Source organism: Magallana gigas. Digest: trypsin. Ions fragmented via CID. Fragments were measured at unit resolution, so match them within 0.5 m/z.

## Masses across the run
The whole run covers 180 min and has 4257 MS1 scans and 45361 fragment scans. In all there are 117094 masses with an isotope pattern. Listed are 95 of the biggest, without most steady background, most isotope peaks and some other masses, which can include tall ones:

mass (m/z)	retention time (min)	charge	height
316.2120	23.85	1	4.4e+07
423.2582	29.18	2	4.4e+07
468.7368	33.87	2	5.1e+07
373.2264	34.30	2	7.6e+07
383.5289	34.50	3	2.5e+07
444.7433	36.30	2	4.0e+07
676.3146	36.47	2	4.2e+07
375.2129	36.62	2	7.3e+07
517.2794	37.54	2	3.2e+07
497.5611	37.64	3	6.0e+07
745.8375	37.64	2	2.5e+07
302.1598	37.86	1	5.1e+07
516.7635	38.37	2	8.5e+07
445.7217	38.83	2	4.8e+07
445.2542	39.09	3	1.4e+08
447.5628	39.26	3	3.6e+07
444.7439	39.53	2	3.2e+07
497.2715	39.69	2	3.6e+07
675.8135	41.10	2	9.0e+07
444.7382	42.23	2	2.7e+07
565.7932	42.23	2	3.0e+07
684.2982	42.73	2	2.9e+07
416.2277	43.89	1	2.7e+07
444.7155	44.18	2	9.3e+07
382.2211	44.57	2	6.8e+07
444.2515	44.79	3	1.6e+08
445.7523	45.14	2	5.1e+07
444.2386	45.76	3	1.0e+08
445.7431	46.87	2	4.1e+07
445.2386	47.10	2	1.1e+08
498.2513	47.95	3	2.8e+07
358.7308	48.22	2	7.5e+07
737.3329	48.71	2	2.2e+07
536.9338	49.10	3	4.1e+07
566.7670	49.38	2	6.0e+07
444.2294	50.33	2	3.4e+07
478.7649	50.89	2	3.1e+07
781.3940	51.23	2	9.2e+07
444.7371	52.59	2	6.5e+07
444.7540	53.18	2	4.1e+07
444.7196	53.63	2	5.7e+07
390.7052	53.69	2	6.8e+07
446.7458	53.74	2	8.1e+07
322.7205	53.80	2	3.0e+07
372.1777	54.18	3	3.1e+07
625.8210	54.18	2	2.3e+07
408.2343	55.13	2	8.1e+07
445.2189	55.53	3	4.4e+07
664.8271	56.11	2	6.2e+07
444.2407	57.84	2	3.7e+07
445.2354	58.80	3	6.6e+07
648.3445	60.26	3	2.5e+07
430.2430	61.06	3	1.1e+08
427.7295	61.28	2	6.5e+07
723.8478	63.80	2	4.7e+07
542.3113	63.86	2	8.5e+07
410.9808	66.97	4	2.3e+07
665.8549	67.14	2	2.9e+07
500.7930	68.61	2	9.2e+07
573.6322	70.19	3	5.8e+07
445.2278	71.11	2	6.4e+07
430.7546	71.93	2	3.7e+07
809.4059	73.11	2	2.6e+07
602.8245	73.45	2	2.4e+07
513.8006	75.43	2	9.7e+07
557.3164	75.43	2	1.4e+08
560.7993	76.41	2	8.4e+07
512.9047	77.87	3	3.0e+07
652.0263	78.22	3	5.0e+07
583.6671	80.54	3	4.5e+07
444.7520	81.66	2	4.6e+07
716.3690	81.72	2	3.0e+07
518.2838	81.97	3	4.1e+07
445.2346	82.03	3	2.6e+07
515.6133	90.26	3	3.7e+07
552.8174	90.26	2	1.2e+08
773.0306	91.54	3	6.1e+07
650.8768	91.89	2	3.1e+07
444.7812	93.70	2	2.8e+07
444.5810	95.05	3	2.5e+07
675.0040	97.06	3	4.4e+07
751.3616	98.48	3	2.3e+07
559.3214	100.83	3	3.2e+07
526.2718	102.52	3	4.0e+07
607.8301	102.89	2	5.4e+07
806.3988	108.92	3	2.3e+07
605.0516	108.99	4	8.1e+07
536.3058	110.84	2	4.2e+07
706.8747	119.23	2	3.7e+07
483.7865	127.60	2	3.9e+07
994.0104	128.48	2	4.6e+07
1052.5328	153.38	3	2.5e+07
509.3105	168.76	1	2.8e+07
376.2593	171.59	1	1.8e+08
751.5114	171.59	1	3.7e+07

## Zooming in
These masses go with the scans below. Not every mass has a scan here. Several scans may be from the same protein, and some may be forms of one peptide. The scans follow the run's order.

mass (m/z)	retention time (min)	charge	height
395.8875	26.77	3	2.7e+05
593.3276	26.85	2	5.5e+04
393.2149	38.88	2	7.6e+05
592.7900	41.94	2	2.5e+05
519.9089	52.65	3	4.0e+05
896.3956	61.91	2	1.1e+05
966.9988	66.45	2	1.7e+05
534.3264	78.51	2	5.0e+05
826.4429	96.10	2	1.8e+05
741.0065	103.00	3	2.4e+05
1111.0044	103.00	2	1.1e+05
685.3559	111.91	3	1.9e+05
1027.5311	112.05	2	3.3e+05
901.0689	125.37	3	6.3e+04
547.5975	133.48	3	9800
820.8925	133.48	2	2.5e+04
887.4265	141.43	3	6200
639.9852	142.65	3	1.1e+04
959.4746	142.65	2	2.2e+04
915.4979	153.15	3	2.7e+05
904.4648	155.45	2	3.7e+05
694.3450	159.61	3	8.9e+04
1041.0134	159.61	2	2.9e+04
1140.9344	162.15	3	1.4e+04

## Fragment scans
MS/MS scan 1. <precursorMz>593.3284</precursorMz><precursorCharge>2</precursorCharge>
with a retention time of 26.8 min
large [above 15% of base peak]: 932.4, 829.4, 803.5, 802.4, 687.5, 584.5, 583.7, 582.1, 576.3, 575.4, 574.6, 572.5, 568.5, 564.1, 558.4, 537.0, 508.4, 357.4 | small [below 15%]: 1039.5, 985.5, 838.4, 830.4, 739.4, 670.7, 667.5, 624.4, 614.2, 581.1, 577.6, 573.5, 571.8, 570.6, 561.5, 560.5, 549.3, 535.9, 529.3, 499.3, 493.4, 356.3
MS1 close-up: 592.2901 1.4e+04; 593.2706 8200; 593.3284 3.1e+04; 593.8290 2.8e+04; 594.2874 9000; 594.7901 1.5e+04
Peak labels:
y3 +PIK	357.4
y5 +SK	572.5
y6 +D	687.5
y7 +D	802.4
y10(2+) +GGV	508.4
y11(2+) +G	537.0
b6	499.3
b7 +D	614.2
b9 +SK	829.4
b11 +PI	1039.5
a5	356.3
p-18(2+)	584.5
y5 iso1	573.5
y7 iso1	803.5
b9 iso1	830.4
Candidate sequences:
* LGGGVDDSKPIK (99%)
Source protein: Ribosomal protein S6 kinase (A0A8W8K5X8, Magallana gigas)

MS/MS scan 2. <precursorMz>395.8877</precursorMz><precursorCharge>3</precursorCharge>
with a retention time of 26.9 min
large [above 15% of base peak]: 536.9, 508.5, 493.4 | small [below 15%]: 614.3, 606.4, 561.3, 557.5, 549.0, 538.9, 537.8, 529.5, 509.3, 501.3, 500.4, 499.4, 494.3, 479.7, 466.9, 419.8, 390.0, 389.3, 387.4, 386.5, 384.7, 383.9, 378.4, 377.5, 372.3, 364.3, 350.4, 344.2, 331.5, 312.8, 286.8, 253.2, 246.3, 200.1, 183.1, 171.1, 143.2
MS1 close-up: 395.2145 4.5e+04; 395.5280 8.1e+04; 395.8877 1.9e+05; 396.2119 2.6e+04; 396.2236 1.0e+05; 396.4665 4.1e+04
Same neutral mass as scan 1, at another charge and at about the same time. Shared peaks include that scan's b7, y10(2+) and y11(2+).
Peak labels:
y6(2+)	344.2
y10(2+)	508.5
y11(2+) +G	536.9
b2 +LG	171.1
b7	614.3
Candidate sequences:
* LGGGVDDSKPIK (99%)
Source protein: Ribosomal protein S6 kinase (A0A8W8K5X8, Magallana gigas)

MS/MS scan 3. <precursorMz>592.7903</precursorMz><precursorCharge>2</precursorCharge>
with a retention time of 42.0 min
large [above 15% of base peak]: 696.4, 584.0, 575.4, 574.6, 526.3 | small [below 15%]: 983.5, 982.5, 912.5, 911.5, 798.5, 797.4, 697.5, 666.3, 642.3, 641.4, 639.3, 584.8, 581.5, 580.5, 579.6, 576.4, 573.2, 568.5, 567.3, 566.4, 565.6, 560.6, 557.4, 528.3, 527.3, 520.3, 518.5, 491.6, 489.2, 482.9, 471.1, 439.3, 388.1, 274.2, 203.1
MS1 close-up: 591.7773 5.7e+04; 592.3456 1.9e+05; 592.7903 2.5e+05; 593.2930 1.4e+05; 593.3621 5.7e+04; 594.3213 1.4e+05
Peak labels:
y3 +TYR	439.3
y4 +S	526.3
y5 +L	639.3
y6 +G	696.4
y7 +T	797.4
y8 +N	911.5
y9 +A	982.5
b2 +MA	203.1
b3 +A	274.2
b4 +N	388.1
b5 +T	489.2
y9-18(2+)	482.9
b5-18	471.1
b7-18	641.4
b7-17	642.3
p-18(2+)	584.0
y6 iso1	697.5
y7 iso1	798.5
y8 iso1	912.5
y9 iso1	983.5
Candidate sequences:
* MAANTGLSTYR (99%)
Source protein: ADAM 17-like protease (A0A8W8II87, Magallana gigas)

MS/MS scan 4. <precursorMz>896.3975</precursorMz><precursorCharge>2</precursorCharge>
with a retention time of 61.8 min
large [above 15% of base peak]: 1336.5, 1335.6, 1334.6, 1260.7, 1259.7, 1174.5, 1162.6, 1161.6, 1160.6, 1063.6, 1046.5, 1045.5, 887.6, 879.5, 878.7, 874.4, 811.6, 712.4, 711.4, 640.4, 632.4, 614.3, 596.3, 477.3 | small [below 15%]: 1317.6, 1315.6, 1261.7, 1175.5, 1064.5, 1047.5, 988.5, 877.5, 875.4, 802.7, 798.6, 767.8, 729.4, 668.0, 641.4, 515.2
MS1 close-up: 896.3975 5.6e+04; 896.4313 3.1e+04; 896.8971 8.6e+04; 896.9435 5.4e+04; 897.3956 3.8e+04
Peak labels:
y4	477.3
y5 +Y	640.4
y6 +A	711.4
y7 +Y	874.4
y8 +N	988.5
y9 +G	1045.5
y10 +E	1174.5
y11 +C[Carbamidomethyl]	1334.6
y11(2+)	668.0
y13(2+) +TV	767.8
y14(2+) +S	811.6
b12	1315.6
y11-17	1317.6
b7-18	729.4
p-18(2+)	887.6
y5 iso1	641.4
y6 iso1	712.4
y7 iso1	875.4
y9 iso1	1046.5
y10 iso1	1175.5
y11 iso1	1335.6
Candidate sequences:
* GLSTVC[Carbamidomethyl]EGNYAYDQSK (99%)
Source protein: Uncharacterized protein (CGI_10024980, K1Q3D6, Magallana gigas)

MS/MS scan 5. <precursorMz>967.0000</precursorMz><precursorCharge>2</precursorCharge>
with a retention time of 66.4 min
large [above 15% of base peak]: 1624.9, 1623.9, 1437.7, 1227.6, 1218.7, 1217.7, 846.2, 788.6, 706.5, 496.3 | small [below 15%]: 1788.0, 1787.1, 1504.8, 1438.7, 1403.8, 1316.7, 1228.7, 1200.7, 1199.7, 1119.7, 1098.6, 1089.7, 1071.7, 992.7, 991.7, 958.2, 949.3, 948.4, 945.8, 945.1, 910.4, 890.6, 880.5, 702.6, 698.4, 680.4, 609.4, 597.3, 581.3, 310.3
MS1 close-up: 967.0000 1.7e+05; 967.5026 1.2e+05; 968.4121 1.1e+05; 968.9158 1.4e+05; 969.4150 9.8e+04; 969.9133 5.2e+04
Peak labels: no ion series assigned
Candidate sequences: unknown

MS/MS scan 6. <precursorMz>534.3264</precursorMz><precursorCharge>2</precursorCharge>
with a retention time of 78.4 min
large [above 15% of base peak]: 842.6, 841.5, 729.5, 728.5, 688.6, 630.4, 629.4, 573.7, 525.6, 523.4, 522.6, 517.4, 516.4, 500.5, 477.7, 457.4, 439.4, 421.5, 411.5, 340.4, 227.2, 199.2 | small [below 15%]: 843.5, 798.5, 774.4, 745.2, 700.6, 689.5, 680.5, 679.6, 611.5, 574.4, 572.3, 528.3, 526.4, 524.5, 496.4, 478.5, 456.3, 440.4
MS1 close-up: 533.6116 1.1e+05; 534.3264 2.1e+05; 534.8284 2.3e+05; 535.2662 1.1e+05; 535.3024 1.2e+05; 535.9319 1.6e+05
Peak labels:
y5	457.4
y6 +D	572.3
y7 +G	629.4
y8 +V	728.5
y9 +L	841.5
y10(2+) +L	477.7
b2 +IL	227.2
b3 +L	340.4
b4 +V	439.4
b5 +G	496.4
b6 +D	611.5
a2	199.2
a4	411.5
y9(2+) or b4-18	421.5
p-18(2+)	525.6
y7 iso1	630.4
y8 iso1	729.5
y9 iso1	842.6
Candidate sequences:
* ILLVGDPGVGK (99%)
Source protein: Mitochondrial Rho GTPase (A0A8W8MIS3, Magallana gigas)

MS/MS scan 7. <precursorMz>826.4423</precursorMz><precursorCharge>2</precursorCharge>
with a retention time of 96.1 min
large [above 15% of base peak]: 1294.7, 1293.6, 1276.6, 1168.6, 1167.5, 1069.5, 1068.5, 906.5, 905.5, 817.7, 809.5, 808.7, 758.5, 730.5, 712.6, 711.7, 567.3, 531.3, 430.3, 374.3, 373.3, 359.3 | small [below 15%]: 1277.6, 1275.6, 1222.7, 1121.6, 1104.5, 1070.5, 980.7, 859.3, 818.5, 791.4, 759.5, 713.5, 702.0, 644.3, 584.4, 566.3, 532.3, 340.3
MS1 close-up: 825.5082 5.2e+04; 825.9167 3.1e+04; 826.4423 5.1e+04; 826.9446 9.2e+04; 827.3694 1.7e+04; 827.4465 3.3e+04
Peak labels:
y3 +PSR	359.3
y4 +A	430.3
y5 +T	531.3
y6 +I	644.3
y7 +N	758.5
y8 +F	905.5
y9 +Y	1068.5
y10 +V	1167.5
b6	584.4
b10	1121.6
b11 +T	1222.7
b12 +A	1293.6
b6-18	566.3
b6-17	567.3
b7-17	730.5
b10-17	1104.5
b12-18	1275.6
b12-17	1276.6
p-18(2+)	817.7
y5 iso1	532.3
y7 iso1	759.5
y8 iso1	906.5
y9 iso1	1069.5
y10 iso1	1168.6
b12-17 iso1	1277.6
b12 iso1	1294.7
Candidate sequences:
* IVGNTVYFNITAPSR (99%)
Source protein: Transglutaminase-like domain-containing protein (A0A8W8ILL9, Magallana gigas)

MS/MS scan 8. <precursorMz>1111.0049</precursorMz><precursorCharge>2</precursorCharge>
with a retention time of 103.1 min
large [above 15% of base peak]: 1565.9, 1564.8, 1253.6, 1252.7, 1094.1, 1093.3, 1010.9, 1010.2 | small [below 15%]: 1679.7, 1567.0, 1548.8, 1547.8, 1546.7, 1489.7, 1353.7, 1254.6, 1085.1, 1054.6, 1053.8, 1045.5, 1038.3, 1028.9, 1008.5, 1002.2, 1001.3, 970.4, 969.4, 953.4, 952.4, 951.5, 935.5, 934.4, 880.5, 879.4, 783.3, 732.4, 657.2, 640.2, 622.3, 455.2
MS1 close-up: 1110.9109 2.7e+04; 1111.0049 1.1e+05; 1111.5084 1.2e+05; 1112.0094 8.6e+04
Peak labels:
y6	732.4
y7 +F	879.4
y8 +E	1008.5
y10 +PF	1252.7
y11 +T	1353.7
y13 +PN	1564.8
y17(2+)	1010.2
y18(2+) +S	1053.8
b6	657.2
b9 +PNT	969.4
b13	1489.7
y13-18	1546.7
y13-17	1547.8
b6-17	640.2
b9-18	951.5
b9-17	952.4
b9-17 iso1	953.4
b9 iso1	970.4
y10 iso1	1253.6
y13-17 iso1	1548.8
y13 iso1	1565.9
Candidate sequences:
* DSPENNPNTPFEFTQENIK (90%)
Source protein: NADH dehydrogenase [ubiquinone] flavoprotein 2, mitochondrial (A0A8W8KH06, Magallana gigas)

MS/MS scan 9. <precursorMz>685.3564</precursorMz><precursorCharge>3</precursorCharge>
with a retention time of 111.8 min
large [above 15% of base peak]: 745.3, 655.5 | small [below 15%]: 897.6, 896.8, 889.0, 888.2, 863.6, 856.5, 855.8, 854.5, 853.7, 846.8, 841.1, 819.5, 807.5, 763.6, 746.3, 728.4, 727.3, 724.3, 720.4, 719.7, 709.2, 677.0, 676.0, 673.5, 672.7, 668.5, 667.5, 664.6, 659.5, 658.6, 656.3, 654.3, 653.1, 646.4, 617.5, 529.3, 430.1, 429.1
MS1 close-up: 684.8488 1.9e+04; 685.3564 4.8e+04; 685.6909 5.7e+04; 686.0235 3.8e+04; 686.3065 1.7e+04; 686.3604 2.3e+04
Peak labels:
y13(2+)	655.5
y15(2+) +SE	763.6
y17(2+) +SL	863.6
b6	529.3
b8 +SE	745.3
b18(2+)	855.8
b8-18	727.3
b8 iso1	746.3
Candidate sequences:
* GGLTSLSEPPTGPGFGVRPDL (90%)
Source protein: NADH dehydrogenase [ubiquinone] flavoprotein 2, mitochondrial (A0A8W8KH06, Magallana gigas)

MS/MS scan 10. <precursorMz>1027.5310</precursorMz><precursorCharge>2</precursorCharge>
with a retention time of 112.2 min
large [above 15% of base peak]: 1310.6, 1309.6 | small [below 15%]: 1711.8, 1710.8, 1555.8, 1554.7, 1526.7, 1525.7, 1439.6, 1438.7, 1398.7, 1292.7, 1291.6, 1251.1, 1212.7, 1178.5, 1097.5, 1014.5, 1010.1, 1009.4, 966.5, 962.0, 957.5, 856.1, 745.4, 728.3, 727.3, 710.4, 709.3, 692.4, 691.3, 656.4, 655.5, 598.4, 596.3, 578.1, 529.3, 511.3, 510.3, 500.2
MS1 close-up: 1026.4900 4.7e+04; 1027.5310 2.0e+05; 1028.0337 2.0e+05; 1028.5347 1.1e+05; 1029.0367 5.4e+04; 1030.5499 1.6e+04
Same neutral mass as scan 9, at another charge and at about the same time. Shared peaks include that scan's b6, b8 and y13(2+).
Peak labels:
y4	500.2
y6 +GV	656.4
y9 +PGF	957.5
y10 +G	1014.5
y12 +PT	1212.7
y13 +P	1309.6
y13(2+)	655.5
y14 +E	1438.7
y15 +S	1525.7
b6	529.3
b8 +SE	745.4
b15	1398.7
b17 +GV	1554.7
b18 +R	1710.8
y13-18	1291.6
b8-18	727.3
y13 iso1	1310.6
y14 iso1	1439.6
b17 iso1	1555.8
b18 iso1	1711.8
Candidate sequences:
* GGLTSLSEPPTGPGFGVRPDL (99%)
Source protein: NADH dehydrogenase [ubiquinone] flavoprotein 2, mitochondrial (A0A8W8KH06, Magallana gigas)

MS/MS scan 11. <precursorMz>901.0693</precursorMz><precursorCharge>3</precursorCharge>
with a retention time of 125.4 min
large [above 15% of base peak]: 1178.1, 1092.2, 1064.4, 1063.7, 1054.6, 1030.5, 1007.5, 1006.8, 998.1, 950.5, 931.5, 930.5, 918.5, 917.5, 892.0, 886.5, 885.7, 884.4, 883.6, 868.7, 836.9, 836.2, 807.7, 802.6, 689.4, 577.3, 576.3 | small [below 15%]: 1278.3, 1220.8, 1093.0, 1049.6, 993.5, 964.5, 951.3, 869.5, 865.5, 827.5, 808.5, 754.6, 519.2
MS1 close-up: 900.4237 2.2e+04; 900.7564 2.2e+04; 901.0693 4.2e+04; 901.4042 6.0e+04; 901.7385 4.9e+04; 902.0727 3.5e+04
Peak labels:
y5	519.2
y6 +G	576.3
y7 +L	689.4
y8 +I	802.6
y9 +D	917.5
y10 +L	1030.5
y22(2+)	1220.8
b16(2+)	950.5
b17(2+) +I	1006.8
b18(2+) +L	1063.7
b19(2+) +G	1092.2
b21(2+) +N[Deamidated]G	1178.1
b23(2+) +SL	1278.3
b14-18(2+)	827.5
b17-18(2+)	998.1
b18-18(2+)	1054.6
y6 iso1	577.3
y9 iso1	918.5
Candidate sequences:
* TC[Carbamidomethyl]TGEDAEKEEEEYLDILGN[Deamidated]GSLK (80%)
* another sequence or form (20%)
Source protein: peptidylprolyl isomerase (A0A8W8I0U9, Magallana gigas), if the peptide is right

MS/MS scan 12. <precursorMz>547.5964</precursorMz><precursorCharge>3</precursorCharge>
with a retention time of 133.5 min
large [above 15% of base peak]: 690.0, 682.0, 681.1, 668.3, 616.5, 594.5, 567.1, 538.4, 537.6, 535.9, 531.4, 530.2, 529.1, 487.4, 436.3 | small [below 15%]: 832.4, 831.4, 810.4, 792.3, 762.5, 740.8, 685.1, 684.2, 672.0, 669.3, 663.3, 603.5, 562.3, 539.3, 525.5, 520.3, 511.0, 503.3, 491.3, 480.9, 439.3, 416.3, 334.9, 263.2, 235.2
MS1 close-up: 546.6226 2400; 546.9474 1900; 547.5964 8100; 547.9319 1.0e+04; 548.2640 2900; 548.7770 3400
Peak labels:
y3 +FNR	436.3
y4 +M	567.1
y5 +T	668.3
y5(2+)	334.9
y6 +Y	831.4
y6(2+)	416.3
y11(2+)	690.0
b2 +VY	263.2
b4 +EV	491.3
b5 +A	562.3
b6 +T	663.3
b7 +F	810.4
b8(2+) +Y	487.4
b9(2+) +T	537.6
b10(2+) +M	603.5
y7-18(2+)	480.9
y10-18(2+)	616.5
y12-18(2+)	762.5
b7-18	792.3
b10-18(2+)	594.5
a2	235.2
y5 iso1	669.3
Candidate sequences:
* VYEVATFYTMFNR (99%)
Source protein: NADH dehydrogenase [ubiquinone] flavoprotein 2, mitochondrial (A0A8W8KH06, Magallana gigas)

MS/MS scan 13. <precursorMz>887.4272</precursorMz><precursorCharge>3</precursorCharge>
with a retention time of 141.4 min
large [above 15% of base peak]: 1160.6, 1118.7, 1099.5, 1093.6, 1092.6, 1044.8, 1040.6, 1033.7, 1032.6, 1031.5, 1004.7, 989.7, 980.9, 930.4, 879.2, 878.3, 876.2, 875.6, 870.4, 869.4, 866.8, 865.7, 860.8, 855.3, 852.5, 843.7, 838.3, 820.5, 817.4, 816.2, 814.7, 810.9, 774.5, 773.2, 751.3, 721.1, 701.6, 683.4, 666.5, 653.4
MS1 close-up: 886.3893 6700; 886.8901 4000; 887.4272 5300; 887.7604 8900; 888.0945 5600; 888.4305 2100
Peak labels:
y6	653.4
y8 +NY	930.4
y9 +T	1031.5
y10 +E	1160.6
y14(2+)	810.9
y17(2+) +PFI	989.7
b6	683.4
b9 +PFI	1040.6
b12(2+) +FDV	701.6
b17(2+)	1004.7
b20(2+) +GNG	1118.7
y18-18(2+)	1044.8
y9 iso1	1032.6
Candidate sequences:
* ALQQNQPFIFDVVETNYGNGYDK (90%)
Source protein: C1q domain-containing protein (A0A8W8JHM7, Magallana gigas)

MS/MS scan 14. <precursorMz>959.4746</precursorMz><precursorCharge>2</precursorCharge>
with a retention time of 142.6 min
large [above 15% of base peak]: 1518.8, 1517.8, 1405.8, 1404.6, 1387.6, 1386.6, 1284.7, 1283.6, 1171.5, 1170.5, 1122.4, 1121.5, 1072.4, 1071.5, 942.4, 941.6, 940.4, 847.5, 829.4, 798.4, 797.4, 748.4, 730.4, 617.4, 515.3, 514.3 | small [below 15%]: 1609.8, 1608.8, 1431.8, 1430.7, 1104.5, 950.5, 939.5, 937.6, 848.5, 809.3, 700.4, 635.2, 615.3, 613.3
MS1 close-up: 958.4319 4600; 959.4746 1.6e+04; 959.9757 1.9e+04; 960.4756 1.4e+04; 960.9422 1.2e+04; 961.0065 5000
Peak labels:
y4	514.3
y5 +V	613.3
y6 +S	700.4
y7 +P	797.4
y9 +NC[Carbamidomethyl]	1071.5
y10 +V	1170.5
y11 +I	1283.6
y12 +F	1430.7
y13 +S	1517.8
b6	635.2
b7 +I	748.4
b8 +V	847.5
b10 +NC[Carbamidomethyl]	1121.5
b13 +PSV	1404.6
b15 +GF	1608.8
y8-17	940.4
b6-18	617.4
b7-18	730.4
b8-18	829.4
b10-17	1104.5
b13-18	1386.6
p-18(2+)	950.5
y4 iso1	515.3
y7 iso1	798.4
b8 iso1	848.5
y9 iso1	1072.4
b10 iso1	1122.4
y10 iso1	1171.5
y11 iso1	1284.7
b13 iso1	1405.8
y12 iso1	1431.8
y13 iso1	1518.8
b15 iso1	1609.8
Candidate sequences:
* DSVVSFIVNC[Carbamidomethyl]PSVGFYK (99%)
Source protein: Transglutaminase-like domain-containing protein (A0A8W8ILL9, Magallana gigas)

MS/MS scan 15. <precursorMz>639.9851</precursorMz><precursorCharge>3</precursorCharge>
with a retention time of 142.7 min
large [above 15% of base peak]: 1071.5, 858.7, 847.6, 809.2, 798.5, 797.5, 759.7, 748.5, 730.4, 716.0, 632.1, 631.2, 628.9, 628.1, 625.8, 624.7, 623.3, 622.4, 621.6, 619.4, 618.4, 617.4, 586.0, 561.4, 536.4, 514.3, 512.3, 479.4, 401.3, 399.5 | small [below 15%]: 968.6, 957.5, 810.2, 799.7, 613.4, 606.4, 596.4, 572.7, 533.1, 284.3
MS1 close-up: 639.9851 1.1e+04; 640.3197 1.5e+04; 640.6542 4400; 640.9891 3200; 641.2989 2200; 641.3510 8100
Same neutral mass as scan 14, at another charge and at about the same time. Shared peaks include that scan's b7, b8, y4, y5, y7 and y9.
Peak labels:
y4	514.3
y5 +V	613.4
y7 +PS	797.5
y7(2+)	399.5
y8 +C[Carbamidomethyl]	957.5
y8(2+)	479.4
y9 +N	1071.5
y9(2+)	536.4
y10(2+) +V	586.0
y12(2+) +FI	716.0
y13(2+) +S	759.7
y14(2+) +V	809.2
y15(2+) +V	858.7
b4	401.3
b7 +SFI	748.5
b8 +V	847.6
b10(2+) +NC[Carbamidomethyl]	561.4
y5-17	596.4
b3-18	284.3
b6-18	617.4
b7-18	730.4
b6-18 iso1	618.4
y7 iso1	798.5
Candidate sequences:
* DSVVSFIVNC[Carbamidomethyl]PSVGFYK (99%)
Source protein: Transglutaminase-like domain-containing protein (A0A8W8ILL9, Magallana gigas)

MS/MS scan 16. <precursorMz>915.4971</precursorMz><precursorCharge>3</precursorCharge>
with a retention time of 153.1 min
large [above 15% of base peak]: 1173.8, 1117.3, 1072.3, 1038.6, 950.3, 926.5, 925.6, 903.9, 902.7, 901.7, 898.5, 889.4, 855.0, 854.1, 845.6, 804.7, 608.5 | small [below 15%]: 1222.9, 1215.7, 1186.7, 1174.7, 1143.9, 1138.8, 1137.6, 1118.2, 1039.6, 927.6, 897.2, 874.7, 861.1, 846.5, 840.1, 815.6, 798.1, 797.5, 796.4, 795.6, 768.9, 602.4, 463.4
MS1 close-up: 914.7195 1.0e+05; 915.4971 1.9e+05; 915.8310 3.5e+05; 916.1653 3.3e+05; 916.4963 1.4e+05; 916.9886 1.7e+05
Peak labels:
y5	602.4
y8 +PLL	925.6
y9 +I	1038.6
y10 +V	1137.6
y21(2+)	1117.3
y22(2+) +I	1173.8
b15(2+)	768.9
b16(2+) +A	804.7
b17(2+) +V	854.1
b21(2+)	1072.3
y17(2+) or b18-18(2+)	901.7
y18(2+) or b19-18(2+)	950.3
y8 iso1	926.5
y9 iso1	1039.6
Candidate sequences:
* ADVIIGNYPEGHQAAAVIPLLDLAQR (90%)
Source protein: NADH dehydrogenase [ubiquinone] flavoprotein 2, mitochondrial (A0A8W8KH06, Magallana gigas)

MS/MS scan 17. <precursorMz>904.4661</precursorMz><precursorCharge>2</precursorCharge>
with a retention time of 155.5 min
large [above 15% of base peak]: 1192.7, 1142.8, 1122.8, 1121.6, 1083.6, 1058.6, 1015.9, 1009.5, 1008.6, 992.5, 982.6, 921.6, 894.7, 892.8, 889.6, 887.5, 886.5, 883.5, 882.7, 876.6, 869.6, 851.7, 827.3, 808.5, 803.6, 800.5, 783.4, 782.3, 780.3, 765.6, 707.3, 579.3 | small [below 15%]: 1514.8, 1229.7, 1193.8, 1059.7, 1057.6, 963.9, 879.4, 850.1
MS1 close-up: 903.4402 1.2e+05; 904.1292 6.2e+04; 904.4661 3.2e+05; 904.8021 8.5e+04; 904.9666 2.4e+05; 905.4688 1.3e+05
Peak labels:
y4	579.3
y5 +Q	707.3
y6 +T	808.5
y7 +L	921.6
y8 +S	1008.6
y9 +L	1121.6
y10 +A	1192.7
b8	800.5
b9 +S	887.5
b12 +LTQ	1229.7
b14 +WV	1514.8
b8-17	783.4
b11-18	1083.6
y8 iso1	1009.5
y9 iso1	1122.8
y10 iso1	1193.8
Candidate sequences:
* SGNEDLALSLTQWVFK (99%)
Source protein: Dolichyl-diphosphooligosaccharide--protein glycosyltransferase 48 kDa subunit (A0A8W8K5P7, Magallana gigas)

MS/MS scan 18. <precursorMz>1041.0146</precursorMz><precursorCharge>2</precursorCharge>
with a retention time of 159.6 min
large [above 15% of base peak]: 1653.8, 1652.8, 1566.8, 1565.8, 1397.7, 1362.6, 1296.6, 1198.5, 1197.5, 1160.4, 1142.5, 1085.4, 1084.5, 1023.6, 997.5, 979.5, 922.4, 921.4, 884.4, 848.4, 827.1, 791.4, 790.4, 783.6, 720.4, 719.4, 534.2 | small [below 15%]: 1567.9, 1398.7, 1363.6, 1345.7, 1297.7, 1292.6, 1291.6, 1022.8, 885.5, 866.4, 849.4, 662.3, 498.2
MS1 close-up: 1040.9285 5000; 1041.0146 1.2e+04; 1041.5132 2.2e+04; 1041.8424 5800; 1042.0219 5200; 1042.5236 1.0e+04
Peak labels:
y4	534.2
y5 +Q	662.3
y6 +G	719.4
y7 +A	790.4
y8 +M	921.4
y9 +Y	1084.5
y10 +L	1197.5
y11 +V	1296.6
y12 +T	1397.7
y14 +PA	1565.8
y14(2+)	783.6
y15 +S	1652.8
y15(2+)	827.1
b8	884.4
b9 +L	997.5
b11 +YM	1291.6
b12 +A	1362.6
b4-18	498.2
b8-18	866.4
b9-18	979.5
b10-18	1142.5
y6 iso1	720.4
y7 iso1	791.4
b8 iso1	885.5
y8 iso1	922.4
y9 iso1	1085.4
y10 iso1	1198.5
b11 iso1	1292.6
y11 iso1	1297.7
b12 iso1	1363.6
y12 iso1	1398.7
y14 iso1	1566.8
y15 iso1	1653.8
Candidate sequences:
* EWISPATVLYMAGQMLDR (99%)
Source protein: Peptidase M14 domain-containing protein (A0A8W8KED4, Magallana gigas)

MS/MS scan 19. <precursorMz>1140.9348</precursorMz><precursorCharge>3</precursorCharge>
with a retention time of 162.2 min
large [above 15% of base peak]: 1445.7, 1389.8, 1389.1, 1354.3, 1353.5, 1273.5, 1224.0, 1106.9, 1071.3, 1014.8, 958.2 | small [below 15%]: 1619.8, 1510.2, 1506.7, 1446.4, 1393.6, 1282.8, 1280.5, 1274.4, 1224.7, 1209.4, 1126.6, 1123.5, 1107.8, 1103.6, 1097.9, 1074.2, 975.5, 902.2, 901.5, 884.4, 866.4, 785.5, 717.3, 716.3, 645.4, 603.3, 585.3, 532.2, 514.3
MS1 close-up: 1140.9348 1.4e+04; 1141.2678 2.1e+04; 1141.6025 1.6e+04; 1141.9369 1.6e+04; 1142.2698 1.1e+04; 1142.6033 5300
Peak labels:
y8	901.5
y18(2+)	958.2
y19(2+) +I	1014.8
y20(2+) +L	1071.3
y21(2+) +A	1106.9
y23(2+) +YA	1224.0
y24(2+) +V	1273.5
y25(2+) +C[Carbamidomethyl]	1353.5
y26(2+) +A	1389.1
y27(2+) +L	1445.7
y28(2+) +E	1510.2
y30(3+) +SD	1074.2
y31(3+) +S	1103.6
b5	532.2
b6 +L	645.4
b7 +A	716.3
b9 +C[Carbamidomethyl]V	975.5
b11 +YA	1209.4
b12 +A	1280.5
b13 +L	1393.6
b14 +I	1506.7
b15 +L	1619.8
b5-18	514.3
b7 iso1	717.3
Candidate sequences:
* [Acetyl]-ASSDELAC[Carbamidomethyl]VYAALILADDQVAITSDKIATILK (90%)
Source protein: Large ribosomal subunit protein P1 (CGI_10009326, K1QN55, Magallana gigas)

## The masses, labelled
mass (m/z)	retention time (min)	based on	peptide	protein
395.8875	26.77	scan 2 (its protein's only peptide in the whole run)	LGGGVDDSKPIK	Ribosomal protein S6 kinase (A0A8W8K5X8) (rests on one peptide)
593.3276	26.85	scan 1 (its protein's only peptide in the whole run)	LGGGVDDSKPIK	Ribosomal protein S6 kinase (A0A8W8K5X8) (rests on one peptide)
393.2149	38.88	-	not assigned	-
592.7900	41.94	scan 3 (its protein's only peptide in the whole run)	MAANTGLSTYR	ADAM 17-like protease (A0A8W8II87) (rests on one peptide)
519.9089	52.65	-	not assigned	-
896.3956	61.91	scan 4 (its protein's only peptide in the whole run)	GLSTVC[Carbamidomethyl]EGNYAYDQSK	Uncharacterized protein (K1Q3D6) (rests on one peptide)
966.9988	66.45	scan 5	not assigned	-
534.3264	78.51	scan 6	ILLVGDPGVGK	Mitochondrial Rho GTPase (A0A8W8MIS3)
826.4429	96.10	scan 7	IVGNTVYFNITAPSR	Transglutaminase-like domain-containing protein (A0A8W8ILL9)
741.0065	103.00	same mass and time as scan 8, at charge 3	DSPENNPNTPFEFTQENIK	NADH dehydrogenase [ubiquinone] flavoprotein 2, mitochondrial (A0A8W8KH06)
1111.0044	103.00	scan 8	DSPENNPNTPFEFTQENIK	NADH dehydrogenase [ubiquinone] flavoprotein 2, mitochondrial (A0A8W8KH06)
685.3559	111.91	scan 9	GGLTSLSEPPTGPGFGVRPDL	NADH dehydrogenase [ubiquinone] flavoprotein 2, mitochondrial (A0A8W8KH06)
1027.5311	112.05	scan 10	GGLTSLSEPPTGPGFGVRPDL	NADH dehydrogenase [ubiquinone] flavoprotein 2, mitochondrial (A0A8W8KH06)
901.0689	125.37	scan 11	TC[Carbamidomethyl]TGEDAEKEEEEYLDILGN[Deamidated]GSLK (uncertain)	peptidylprolyl isomerase (A0A8W8I0U9), if the peptide is right
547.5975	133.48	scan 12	VYEVATFYTMFNR	NADH dehydrogenase [ubiquinone] flavoprotein 2, mitochondrial (A0A8W8KH06)
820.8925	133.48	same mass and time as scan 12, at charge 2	VYEVATFYTMFNR	NADH dehydrogenase [ubiquinone] flavoprotein 2, mitochondrial (A0A8W8KH06)
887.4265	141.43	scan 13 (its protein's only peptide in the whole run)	ALQQNQPFIFDVVETNYGNGYDK	C1q domain-containing protein (A0A8W8JHM7) (rests on one peptide)
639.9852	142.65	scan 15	DSVVSFIVNC[Carbamidomethyl]PSVGFYK	Transglutaminase-like domain-containing protein (A0A8W8ILL9)
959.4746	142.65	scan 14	DSVVSFIVNC[Carbamidomethyl]PSVGFYK	Transglutaminase-like domain-containing protein (A0A8W8ILL9)
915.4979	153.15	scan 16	ADVIIGNYPEGHQAAAVIPLLDLAQR	NADH dehydrogenase [ubiquinone] flavoprotein 2, mitochondrial (A0A8W8KH06)
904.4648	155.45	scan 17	SGNEDLALSLTQWVFK	Dolichyl-diphosphooligosaccharide--protein glycosyltransferase 48 kDa subunit (A0A8W8K5P7)
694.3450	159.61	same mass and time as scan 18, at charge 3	EWISPATVLYMAGQMLDR	Peptidase M14 domain-containing protein (A0A8W8KED4)
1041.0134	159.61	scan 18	EWISPATVLYMAGQMLDR	Peptidase M14 domain-containing protein (A0A8W8KED4)
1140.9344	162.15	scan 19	[Acetyl]-ASSDELAC[Carbamidomethyl]VYAALILADDQVAITSDKIATILK	Large ribosomal subunit protein P1 (K1QN55)

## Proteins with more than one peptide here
- Scans 7, 14 and 15: 2 peptides of Transglutaminase-like domain-containing protein (A0A8W8ILL9, Magallana gigas). These scans cover residues 1043-1057 and 1166-1182 of its 1313 residues.
- Scans 8, 9, 10, 12 and 16: 4 peptides of NADH dehydrogenase [ubiquinone] flavoprotein 2, mitochondrial (A0A8W8KH06, Magallana gigas). These scans cover residues 36-54, 56-81, 105-117 and 227-247 of its 247 residues.